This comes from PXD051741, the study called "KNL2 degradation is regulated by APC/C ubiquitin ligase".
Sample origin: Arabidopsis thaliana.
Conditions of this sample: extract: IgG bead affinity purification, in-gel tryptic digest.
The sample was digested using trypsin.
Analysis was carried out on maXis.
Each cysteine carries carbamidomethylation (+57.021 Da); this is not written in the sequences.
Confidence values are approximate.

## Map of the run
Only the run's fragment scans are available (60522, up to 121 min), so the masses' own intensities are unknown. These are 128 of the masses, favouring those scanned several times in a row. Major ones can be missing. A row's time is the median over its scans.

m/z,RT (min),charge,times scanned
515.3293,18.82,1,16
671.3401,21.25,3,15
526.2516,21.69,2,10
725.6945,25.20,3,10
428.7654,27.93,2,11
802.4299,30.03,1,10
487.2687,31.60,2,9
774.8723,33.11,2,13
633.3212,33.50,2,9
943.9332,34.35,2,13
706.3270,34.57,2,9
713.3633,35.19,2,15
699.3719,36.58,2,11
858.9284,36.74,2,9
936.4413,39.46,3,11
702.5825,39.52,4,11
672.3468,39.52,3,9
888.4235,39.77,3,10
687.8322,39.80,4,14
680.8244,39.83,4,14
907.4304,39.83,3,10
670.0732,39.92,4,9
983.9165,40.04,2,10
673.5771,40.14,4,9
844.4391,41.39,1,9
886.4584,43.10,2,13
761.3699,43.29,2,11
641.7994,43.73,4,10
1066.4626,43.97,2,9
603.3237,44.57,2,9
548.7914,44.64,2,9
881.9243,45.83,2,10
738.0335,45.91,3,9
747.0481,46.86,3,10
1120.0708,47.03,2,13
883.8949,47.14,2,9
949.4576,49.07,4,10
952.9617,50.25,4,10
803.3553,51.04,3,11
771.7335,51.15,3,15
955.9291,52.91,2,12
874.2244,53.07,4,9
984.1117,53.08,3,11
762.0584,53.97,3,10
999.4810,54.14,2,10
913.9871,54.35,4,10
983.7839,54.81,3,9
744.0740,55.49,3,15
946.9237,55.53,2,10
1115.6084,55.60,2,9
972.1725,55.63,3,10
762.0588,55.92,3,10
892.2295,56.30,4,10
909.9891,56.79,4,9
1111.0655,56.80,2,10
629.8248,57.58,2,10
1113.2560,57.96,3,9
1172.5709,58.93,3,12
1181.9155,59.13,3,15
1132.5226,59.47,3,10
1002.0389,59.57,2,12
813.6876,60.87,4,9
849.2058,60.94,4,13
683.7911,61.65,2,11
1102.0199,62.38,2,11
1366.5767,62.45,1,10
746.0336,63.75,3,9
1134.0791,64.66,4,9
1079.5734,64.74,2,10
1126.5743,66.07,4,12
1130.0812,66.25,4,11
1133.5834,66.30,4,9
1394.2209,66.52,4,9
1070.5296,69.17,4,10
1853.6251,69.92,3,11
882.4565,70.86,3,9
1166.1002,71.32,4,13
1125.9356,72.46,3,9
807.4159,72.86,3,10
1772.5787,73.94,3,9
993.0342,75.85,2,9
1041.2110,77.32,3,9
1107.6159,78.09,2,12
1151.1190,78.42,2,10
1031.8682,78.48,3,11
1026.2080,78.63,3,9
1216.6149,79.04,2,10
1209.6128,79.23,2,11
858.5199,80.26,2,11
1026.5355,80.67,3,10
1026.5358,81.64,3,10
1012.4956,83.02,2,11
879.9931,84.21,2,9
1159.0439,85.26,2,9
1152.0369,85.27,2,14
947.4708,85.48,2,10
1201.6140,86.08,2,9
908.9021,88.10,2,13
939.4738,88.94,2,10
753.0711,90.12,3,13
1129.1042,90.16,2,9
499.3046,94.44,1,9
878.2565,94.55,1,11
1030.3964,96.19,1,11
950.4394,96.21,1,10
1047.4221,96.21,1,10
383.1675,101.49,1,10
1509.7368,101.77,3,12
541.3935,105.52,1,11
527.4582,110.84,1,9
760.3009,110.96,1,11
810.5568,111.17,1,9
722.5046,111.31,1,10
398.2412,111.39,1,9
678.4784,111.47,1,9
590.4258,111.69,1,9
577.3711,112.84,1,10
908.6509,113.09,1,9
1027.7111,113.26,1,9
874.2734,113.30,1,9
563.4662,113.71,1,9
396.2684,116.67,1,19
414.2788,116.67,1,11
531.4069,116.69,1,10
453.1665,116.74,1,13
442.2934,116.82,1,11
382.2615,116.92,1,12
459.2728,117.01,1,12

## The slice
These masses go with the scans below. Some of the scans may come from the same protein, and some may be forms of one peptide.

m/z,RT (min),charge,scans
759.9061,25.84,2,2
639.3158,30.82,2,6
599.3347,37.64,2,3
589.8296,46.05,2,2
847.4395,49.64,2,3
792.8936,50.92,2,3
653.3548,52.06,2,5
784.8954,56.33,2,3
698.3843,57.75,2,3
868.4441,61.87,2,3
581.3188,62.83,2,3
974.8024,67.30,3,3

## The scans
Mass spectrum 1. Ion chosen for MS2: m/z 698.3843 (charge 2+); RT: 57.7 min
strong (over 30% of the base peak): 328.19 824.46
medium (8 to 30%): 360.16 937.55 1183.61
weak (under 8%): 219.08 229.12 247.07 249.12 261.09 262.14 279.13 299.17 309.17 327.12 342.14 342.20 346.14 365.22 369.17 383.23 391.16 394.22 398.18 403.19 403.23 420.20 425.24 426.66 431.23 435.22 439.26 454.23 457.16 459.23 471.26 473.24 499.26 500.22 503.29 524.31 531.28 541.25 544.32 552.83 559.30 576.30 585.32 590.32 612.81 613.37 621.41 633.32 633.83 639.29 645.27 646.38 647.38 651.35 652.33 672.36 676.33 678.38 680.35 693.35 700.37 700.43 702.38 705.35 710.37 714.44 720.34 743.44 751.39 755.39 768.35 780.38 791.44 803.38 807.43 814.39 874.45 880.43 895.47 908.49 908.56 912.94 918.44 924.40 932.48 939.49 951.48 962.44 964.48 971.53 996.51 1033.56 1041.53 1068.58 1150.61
Hits:
* VIDMIPNPLLDR, 99%
Fragment annotation: 403.23 -> y3 | 613.37 -> y5 | 824.46 -> y7 | 937.55 -> y8 | 1068.58 -> y9 | 1183.61 -> y10 | 328.19 -> b3 | 459.23 -> b4 | 710.37 -> y6-NH3 | 807.43 -> y7-NH3 | 651.35 -> b6-H2O | 431.23 -> a4 | 219.08 -> DM-CO internal | 229.12 -> ID internal | 247.07 -> DM internal | 342.20 -> LLD internal | 360.16 -> IDM internal | 473.24 -> IDMI internal

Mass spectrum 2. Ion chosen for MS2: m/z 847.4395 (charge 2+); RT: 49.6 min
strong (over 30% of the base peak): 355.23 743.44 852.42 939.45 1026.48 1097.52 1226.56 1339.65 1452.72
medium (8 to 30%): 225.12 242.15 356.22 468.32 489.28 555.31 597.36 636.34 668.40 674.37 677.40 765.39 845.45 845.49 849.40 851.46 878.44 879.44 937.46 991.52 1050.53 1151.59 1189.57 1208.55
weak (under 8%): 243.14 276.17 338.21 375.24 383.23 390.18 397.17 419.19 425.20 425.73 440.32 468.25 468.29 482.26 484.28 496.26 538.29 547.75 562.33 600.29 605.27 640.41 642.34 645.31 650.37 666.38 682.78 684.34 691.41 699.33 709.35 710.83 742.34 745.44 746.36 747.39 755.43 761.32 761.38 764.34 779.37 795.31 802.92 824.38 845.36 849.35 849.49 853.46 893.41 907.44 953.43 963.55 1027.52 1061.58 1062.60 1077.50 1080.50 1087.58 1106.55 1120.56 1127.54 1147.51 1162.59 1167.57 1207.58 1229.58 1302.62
Hits:
* LQLLEASSSEFNVTR, 99%
Fragment annotation: 276.17 -> y2 | 375.24 -> y3 | 489.28 -> y4 | 636.34 -> y5 | 765.39 -> y6 | 852.42 -> y7 | 939.45 -> y8 | 1026.48 -> y9 | 1097.52 -> y10 | 1226.56 -> y11 | 1339.65 -> y12 | 1452.72 -> y13 | 242.15 -> b2 | 355.23 -> b3 | 468.32 -> b4 | 597.36 -> b5 | 668.40 -> b6 | 755.43 -> b7 | 1080.50 -> y10-NH3 | 1208.55 -> y11-H2O | 605.27 -> y11-NH3(2+) | 225.12 -> b2-NH3 | 338.21 -> b3-NH3 | 1302.62 -> b12-NH3 | 440.32 -> a4 | 640.41 -> a6 | 356.22 -> LLE internal | 484.28 -> QLLE internal

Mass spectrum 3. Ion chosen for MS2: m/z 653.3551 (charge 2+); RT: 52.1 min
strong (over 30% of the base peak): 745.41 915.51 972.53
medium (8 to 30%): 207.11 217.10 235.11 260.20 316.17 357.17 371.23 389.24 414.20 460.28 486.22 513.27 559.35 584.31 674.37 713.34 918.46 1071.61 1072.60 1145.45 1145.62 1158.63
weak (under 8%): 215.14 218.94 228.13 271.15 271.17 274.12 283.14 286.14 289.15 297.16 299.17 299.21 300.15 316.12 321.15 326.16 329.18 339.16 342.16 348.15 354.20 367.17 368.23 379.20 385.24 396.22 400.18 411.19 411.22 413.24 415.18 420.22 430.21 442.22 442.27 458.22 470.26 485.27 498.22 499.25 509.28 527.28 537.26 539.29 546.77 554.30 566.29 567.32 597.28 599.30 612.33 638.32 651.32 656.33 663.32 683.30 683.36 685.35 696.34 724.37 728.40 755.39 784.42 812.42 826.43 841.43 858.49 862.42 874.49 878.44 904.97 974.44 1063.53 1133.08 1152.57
Hits:
* FSVGGLADVAEIK, 99%
Fragment annotation: 260.20 -> y2 | 389.24 -> y3 | 460.28 -> y4 | 559.35 -> y5 | 674.37 -> y6 | 745.41 -> y7 | 858.49 -> y8 | 915.51 -> y9 | 972.53 -> y10 | 1071.61 -> y11 | 1158.63 -> y12 | 235.11 -> b2 | 371.23 -> y3-H2O | 442.27 -> y4-H2O | 329.18 -> y6-NH3(2+) | 217.10 -> b2-H2O | 316.17 -> b3-H2O | 430.21 -> b5-H2O | 207.11 -> a2 | 228.13 -> GGL internal | 286.14 -> ADV internal | 299.17 -> GGLA internal | 300.15 -> LAD internal | 357.17 -> GLAD internal | 413.24 -> VAEI internal | 415.18 -> DVAE internal

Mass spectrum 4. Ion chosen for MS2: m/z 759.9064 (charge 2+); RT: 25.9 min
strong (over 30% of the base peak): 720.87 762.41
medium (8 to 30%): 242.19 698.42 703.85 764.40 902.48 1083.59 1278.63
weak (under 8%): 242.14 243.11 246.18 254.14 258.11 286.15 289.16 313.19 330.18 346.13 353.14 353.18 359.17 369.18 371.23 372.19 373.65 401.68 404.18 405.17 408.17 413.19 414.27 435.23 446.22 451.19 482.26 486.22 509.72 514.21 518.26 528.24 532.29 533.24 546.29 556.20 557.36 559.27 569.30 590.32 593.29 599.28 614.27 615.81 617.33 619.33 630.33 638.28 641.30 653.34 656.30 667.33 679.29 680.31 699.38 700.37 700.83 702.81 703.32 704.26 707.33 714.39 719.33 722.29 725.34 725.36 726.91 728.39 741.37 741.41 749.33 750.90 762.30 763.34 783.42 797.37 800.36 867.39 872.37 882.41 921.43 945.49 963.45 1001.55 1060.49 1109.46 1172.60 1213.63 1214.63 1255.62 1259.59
Hits:
* IKEM[+15.9949]VSEEPLTVK, 90%
Fragment annotation: 246.18 -> y2 | 557.36 -> y5 | 902.48 -> y8 | 1001.55 -> y9 | 242.19 -> b2 | 371.23 -> b3 | 518.26 -> b4 | 617.33 -> b5 | 1213.63 -> y11-CH4SO | 1255.62 -> b11-H2O | 750.90 -> prec-H2O(2+) | 1214.63 -> y11-CH4SO M+1

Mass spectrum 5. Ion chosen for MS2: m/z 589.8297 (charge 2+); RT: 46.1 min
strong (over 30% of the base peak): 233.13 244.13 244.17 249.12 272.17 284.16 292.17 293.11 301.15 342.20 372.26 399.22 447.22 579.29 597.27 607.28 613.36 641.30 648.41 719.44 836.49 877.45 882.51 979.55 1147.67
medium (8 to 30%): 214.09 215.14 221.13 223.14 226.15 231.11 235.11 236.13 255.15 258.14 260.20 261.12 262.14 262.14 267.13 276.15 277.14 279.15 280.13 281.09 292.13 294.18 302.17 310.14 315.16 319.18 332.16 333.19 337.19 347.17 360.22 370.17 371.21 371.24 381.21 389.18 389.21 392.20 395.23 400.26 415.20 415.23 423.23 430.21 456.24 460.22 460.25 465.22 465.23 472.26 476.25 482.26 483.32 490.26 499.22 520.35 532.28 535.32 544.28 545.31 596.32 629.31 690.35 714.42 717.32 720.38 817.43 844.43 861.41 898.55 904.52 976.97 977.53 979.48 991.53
Hits:
* QAPYAGAFLLK, 90%
Fragment annotation: 260.20 -> y2 | 520.35 -> y4 | 648.41 -> y6 | 719.44 -> y7 | 360.22 -> y7(2+) | 882.51 -> y8 | 979.55 -> y9 | 460.22 -> b4 | 279.15 -> b3-H2O | 280.13 -> b3-NH3 | 641.30 -> b7-H2O

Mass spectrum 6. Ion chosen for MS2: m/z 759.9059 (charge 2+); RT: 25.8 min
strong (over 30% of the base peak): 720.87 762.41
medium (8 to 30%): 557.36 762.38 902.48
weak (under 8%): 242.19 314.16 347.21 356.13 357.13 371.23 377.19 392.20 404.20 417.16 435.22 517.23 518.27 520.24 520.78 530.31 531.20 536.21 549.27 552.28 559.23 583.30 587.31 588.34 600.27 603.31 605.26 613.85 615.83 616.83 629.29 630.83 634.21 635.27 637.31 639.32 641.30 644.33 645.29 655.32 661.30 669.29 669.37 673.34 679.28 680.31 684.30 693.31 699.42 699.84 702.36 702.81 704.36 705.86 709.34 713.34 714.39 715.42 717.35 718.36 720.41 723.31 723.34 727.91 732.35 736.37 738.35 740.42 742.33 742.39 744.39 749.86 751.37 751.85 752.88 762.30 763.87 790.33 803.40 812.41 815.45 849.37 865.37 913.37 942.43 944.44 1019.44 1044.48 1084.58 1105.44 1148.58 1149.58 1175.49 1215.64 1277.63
Same precursor as scan 4 and at about the same time. Shared peaks include that scan's b2, b3, b4, y5 and y8.
Hits:
* IKEM[+15.9949]VSEEPLTVK, 90%
Fragment annotation: 557.36 -> y5 | 815.45 -> y7 | 902.48 -> y8 | 1148.58 -> y10 | 1277.63 -> y11 | 639.32 -> y11(2+) | 242.19 -> b2 | 371.23 -> b3 | 518.27 -> b4 | 704.36 -> b6 | 1084.58 -> y10-CH4SO | 944.44 -> b8-H2O | 727.91 -> prec-CH4SO(2+) | 1149.58 -> y10 M+1

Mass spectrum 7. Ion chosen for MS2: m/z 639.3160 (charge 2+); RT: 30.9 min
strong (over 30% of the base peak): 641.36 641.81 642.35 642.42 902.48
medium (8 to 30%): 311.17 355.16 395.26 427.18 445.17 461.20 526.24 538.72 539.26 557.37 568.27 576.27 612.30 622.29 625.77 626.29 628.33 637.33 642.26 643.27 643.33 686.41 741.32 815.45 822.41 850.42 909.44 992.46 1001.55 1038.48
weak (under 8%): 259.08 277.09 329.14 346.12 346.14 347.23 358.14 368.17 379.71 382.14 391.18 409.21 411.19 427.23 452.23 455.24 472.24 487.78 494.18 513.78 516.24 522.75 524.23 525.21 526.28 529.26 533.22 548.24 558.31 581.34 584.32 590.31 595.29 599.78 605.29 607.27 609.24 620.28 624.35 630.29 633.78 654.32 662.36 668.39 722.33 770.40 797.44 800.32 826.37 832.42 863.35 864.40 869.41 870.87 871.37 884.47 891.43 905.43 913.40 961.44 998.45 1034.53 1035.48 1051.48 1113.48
Relative to scan 6, the neutral mass is about 241.18 Da lighter. Recurring here: that scan's y5, y7 and y8. Shifted by that mass: scan 6's b4 to 277.09 (b2 here).
Hits:
* EM[+15.9949]VSEEPLTVK, 99%
Fragment annotation: 347.23 -> y3 | 557.37 -> y5 | 686.41 -> y6 | 815.45 -> y7 | 902.48 -> y8 | 1001.55 -> y9 | 277.09 -> b2 | 668.39 -> y6-H2O | 797.44 -> y7-H2O | 884.47 -> y8-H2O | 259.08 -> b2-H2O | 358.14 -> b3-H2O | 445.17 -> b4-H2O | 800.32 -> b7-H2O | 913.40 -> b8-H2O

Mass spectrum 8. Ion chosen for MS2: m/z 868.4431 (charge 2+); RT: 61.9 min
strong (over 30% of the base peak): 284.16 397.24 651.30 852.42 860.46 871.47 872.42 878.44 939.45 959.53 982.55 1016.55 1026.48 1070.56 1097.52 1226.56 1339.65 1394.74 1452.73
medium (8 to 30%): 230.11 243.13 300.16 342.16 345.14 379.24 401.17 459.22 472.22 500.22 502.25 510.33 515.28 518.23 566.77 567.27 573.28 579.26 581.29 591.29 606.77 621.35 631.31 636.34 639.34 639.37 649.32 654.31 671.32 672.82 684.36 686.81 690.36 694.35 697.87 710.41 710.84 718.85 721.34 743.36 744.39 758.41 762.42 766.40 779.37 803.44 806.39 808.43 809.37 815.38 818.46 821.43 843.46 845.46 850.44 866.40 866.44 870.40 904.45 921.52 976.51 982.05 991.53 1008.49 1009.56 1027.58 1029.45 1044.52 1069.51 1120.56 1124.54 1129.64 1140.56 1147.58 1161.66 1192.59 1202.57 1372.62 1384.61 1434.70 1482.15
Against scan 2, the neutral mass is about 42.01 Da heavier. Recurring here: scan 2's y5, y7, y8, y9, y10, y11, y12 and y13. Moved by the same mass: scan 2's b2 to 284.16, b3 to 397.24, b4 to 510.33, b5 to 639.37, b6 to 710.41.
Hits:
* [+42.0106]-LQLLEASSSEFNVTR, 80%
Fragment annotation: 636.34 -> y5 | 852.42 -> y7 | 939.45 -> y8 | 1026.48 -> y9 | 1097.52 -> y10 | 1226.56 -> y11 | 1339.65 -> y12 | 1452.73 -> y13 | 284.16 -> b2 | 397.24 -> b3 | 510.33 -> b4 | 639.37 -> b5 | 710.41 -> b6 | 379.24 -> b3-H2O

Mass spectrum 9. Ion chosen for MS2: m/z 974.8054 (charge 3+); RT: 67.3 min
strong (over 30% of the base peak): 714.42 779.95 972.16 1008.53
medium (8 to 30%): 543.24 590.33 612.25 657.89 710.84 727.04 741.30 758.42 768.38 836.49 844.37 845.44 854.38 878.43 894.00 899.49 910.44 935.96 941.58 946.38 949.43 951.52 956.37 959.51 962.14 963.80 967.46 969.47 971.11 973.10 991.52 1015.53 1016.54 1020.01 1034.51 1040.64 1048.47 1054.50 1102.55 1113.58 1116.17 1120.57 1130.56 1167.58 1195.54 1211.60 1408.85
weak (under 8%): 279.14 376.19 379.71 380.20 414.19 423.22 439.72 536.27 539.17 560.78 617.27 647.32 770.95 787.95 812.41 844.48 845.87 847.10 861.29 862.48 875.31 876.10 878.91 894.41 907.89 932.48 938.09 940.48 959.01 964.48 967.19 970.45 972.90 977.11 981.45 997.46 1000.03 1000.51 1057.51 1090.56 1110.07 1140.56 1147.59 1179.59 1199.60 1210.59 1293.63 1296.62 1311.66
Hits:
* GDCGVKPEQVEVSDAALLSLIENYCR, 90%
Fragment annotation: 612.25 -> y4 | 741.30 -> y5 | 854.38 -> y6 | 967.46 -> y7 | 1054.50 -> y8 | 1167.58 -> y9 | 617.27 -> b6 | 969.47 -> b19-H2O(2+)

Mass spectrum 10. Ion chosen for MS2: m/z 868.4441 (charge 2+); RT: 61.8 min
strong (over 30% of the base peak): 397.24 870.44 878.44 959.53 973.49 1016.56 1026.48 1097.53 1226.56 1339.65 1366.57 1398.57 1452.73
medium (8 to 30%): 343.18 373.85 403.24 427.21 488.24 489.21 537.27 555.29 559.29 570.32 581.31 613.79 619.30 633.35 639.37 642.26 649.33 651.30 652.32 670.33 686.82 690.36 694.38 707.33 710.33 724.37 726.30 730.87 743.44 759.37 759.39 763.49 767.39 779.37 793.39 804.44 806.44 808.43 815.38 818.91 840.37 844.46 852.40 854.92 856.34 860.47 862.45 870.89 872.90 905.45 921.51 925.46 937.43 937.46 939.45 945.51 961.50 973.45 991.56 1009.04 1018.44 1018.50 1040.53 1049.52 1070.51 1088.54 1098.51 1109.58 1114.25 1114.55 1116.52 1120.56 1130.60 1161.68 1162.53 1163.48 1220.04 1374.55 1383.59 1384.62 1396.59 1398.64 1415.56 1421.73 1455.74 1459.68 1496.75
Hits:
* [+42.0106]-LQLLEASSSEFNVTR, 40%
Fragment annotation: 939.45 -> y8 | 1026.48 -> y9 | 1097.53 -> y10 | 1226.56 -> y11 | 613.79 -> y11(2+) | 1339.65 -> y12 | 670.33 -> y12(2+) | 1452.73 -> y13 | 397.24 -> b3 | 639.37 -> b5

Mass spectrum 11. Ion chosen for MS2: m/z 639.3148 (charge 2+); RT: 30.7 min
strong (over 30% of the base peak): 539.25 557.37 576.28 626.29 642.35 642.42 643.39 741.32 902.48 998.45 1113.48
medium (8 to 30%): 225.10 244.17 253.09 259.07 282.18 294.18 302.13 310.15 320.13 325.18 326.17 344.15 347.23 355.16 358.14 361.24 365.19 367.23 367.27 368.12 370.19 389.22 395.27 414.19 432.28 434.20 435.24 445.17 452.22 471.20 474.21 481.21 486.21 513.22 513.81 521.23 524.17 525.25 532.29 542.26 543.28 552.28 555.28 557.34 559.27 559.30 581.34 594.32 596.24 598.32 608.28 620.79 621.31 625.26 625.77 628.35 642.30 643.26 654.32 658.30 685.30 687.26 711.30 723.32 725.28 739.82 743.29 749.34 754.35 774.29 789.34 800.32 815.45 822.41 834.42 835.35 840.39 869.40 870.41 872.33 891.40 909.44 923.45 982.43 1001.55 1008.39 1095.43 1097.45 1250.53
Same precursor as scan 7 and at about the same time. Recurring here: that scan's y3, y5, y7, y8 and y9.
Hits:
* EM[+15.9949]VSEEPLTVK, 90%
Fragment annotation: 347.23 -> y3 | 557.37 -> y5 | 815.45 -> y7 | 902.48 -> y8 | 1001.55 -> y9 | 259.07 -> b2-H2O | 358.14 -> b3-H2O | 445.17 -> b4-H2O

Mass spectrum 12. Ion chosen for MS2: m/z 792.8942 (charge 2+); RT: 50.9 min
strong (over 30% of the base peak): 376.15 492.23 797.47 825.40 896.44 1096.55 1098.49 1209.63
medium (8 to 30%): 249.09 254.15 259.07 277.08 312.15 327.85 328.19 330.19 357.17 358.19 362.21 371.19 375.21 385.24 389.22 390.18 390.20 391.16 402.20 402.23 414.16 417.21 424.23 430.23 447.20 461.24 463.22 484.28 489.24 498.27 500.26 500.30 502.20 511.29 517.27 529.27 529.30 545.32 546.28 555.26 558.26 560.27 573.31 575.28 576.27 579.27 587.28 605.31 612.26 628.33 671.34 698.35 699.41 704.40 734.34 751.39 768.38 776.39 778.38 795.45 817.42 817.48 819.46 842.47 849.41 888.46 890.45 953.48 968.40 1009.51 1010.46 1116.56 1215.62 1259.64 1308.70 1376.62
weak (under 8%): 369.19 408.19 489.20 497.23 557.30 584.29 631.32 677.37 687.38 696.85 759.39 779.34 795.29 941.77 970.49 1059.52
Hits:
* M[+15.9949]EVISIAGYITDEK, 99%
Fragment annotation: 492.23 -> y4 | 605.31 -> y5 | 768.38 -> y6 | 825.40 -> y7 | 896.44 -> y8 | 1009.51 -> y9 | 1096.55 -> y10 | 1209.63 -> y11 | 1308.70 -> y12 | 277.08 -> b2 | 376.15 -> b3 | 489.24 -> b4 | 576.27 -> b5 | 259.07 -> b2-H2O | 312.15 -> b3-CH4SO | 558.26 -> b5-H2O | 671.34 -> b6-H2O | 249.09 -> a2 | 461.24 -> a4 | 385.24 -> ISIA internal

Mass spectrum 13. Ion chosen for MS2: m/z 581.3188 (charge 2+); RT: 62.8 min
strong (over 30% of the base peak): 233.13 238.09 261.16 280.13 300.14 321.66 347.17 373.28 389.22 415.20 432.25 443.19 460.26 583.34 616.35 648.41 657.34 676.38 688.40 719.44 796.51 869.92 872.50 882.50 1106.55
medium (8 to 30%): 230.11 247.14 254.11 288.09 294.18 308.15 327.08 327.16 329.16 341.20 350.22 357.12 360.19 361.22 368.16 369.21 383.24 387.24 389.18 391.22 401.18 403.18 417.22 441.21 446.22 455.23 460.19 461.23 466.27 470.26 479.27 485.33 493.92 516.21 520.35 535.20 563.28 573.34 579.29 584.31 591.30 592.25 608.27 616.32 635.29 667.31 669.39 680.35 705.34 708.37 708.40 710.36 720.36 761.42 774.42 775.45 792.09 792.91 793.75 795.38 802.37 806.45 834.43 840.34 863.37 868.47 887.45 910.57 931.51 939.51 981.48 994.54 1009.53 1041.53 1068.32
Compared with scan 5, this peptide measures about 17.02 Da lighter. Recurring here: scan 5's y4, y6, y7 and y8. Moved by the same mass: that scan's b4 to 443.19.
Hits:
* [-17.0265]-QAPYAGAFLLK, 90%
Fragment annotation: 373.28 -> y3 | 520.35 -> y4 | 648.41 -> y6 | 719.44 -> y7 | 882.50 -> y8 | 280.13 -> b3 | 443.19 -> b4

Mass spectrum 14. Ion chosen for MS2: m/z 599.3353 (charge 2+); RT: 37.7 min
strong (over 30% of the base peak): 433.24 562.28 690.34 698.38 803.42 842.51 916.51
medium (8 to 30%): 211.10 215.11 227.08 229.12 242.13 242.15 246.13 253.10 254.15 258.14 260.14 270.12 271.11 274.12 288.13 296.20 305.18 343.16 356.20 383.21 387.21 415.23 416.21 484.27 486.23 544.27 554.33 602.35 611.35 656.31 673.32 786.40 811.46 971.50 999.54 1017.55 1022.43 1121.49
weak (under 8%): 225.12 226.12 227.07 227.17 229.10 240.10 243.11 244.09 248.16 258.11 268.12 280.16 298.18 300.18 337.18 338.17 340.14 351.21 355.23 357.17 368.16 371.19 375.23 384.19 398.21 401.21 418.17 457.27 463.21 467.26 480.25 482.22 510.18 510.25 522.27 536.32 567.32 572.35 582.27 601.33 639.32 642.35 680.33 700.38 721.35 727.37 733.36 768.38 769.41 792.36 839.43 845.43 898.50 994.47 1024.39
Hits:
* IICLSGPPGVGK, 90%
Fragment annotation: 457.27 -> y5 | 554.33 -> y6 | 611.35 -> y7 | 698.38 -> y8 | 811.46 -> y9 | 971.50 -> y10 | 227.17 -> b2 | 387.21 -> b3

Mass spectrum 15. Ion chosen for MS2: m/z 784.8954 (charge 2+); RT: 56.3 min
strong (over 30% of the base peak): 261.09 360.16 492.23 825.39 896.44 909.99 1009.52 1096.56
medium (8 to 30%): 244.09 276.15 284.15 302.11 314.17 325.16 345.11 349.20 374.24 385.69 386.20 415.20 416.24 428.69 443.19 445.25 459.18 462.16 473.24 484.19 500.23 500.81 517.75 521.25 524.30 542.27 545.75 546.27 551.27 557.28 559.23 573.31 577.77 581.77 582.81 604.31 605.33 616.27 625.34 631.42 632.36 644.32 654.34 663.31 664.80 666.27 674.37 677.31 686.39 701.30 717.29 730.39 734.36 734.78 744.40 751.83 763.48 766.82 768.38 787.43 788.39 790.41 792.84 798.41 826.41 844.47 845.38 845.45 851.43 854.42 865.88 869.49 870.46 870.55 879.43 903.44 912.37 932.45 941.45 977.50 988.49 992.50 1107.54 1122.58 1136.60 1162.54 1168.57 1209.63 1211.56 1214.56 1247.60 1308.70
Relative to scan 12, this peptide measures about 16.00 Da lighter. Shared peaks include scan 12's y4, y6, y7, y8, y9, y10, y11 and y12. Shifted by that mass: that scan's b2 to 261.09, b3 to 360.16, b4 to 473.24.
Hits:
* MEVISIAGYITDEK, 99%
Fragment annotation: 276.15 -> y2 | 492.23 -> y4 | 768.38 -> y6 | 825.39 -> y7 | 896.44 -> y8 | 1009.52 -> y9 | 1096.56 -> y10 | 1209.63 -> y11 | 605.33 -> y11(2+) | 1308.70 -> y12 | 261.09 -> b2 | 360.16 -> b3 | 473.24 -> b4 | 744.40 -> b7 | 992.50 -> y9-NH3 | 542.27 -> b5-H2O | 445.25 -> a4

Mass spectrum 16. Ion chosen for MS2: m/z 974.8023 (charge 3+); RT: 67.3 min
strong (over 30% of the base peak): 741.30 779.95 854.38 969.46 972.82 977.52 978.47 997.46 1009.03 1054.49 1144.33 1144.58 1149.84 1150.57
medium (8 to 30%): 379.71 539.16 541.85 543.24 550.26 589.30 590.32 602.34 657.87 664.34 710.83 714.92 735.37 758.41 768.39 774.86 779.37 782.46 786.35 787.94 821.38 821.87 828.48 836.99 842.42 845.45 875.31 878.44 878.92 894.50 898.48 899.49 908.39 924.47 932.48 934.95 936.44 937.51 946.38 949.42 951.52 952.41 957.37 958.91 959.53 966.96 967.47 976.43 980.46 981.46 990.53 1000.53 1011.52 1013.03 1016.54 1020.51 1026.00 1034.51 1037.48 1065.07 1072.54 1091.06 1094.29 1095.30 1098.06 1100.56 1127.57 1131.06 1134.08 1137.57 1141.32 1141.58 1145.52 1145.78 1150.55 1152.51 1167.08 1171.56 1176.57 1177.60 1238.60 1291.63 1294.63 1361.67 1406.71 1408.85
Same precursor as scan 9 and at about the same time. The peaks in common include that scan's y5, y6, y7 and y8.
Hits:
* GDCGVKPEQVEVSDAALLSLIENYCR, 90%
Fragment annotation: 741.30 -> y5 | 854.38 -> y6 | 967.47 -> y7 | 1054.49 -> y8 | 786.35 -> b15(2+) | 821.87 -> b16(2+) | 934.95 -> b18(2+) | 978.47 -> b19(2+) | 1294.63 -> b24(2+) | 1150.55 -> y9-NH3 | 969.46 -> b19-H2O(2+) | 1026.00 -> b20-H2O(2+)

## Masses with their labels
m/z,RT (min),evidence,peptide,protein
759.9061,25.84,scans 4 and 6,IKEM[+15.9949]VSEEPLTVK,LON1
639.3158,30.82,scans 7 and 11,EM[+15.9949]VSEEPLTVK,LON1
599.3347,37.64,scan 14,IICLSGPPGVGK,LON1 (or a close relative)
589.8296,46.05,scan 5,QAPYAGAFLLK,LON1 (or a close relative)
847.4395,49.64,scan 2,LQLLEASSSEFNVTR,LON1
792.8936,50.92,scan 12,M[+15.9949]EVISIAGYITDEK,LON1
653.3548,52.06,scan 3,FSVGGLADVAEIK,LON1
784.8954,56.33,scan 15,MEVISIAGYITDEK,LON1
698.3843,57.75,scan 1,VIDMIPNPLLDR,LON1
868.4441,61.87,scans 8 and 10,[+42.0106]-LQLLEASSSEFNVTR (uncertain),"LON1, if the peptide is right"
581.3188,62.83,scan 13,[-17.0265]-QAPYAGAFLLK,LON1 (or a close relative)
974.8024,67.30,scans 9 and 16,GDCGVKPEQVEVSDAALLSLIENYCR,LON1

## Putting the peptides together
- Scans 1, 2, 3, 4, 5, 6, 7, 9, 11, 12, 13, 14, 15 and 16: 9 peptides of Lon protease homolog 1, mitochondrial (LON1, P93655). These scans cover residues 136-146, 202-214, 386-400, 459-470, 488-500, 582-607 and 621-646 of its 940 residues. 2 of the peptides could also come from a close relative. Scans 8 and 10 may belong here too.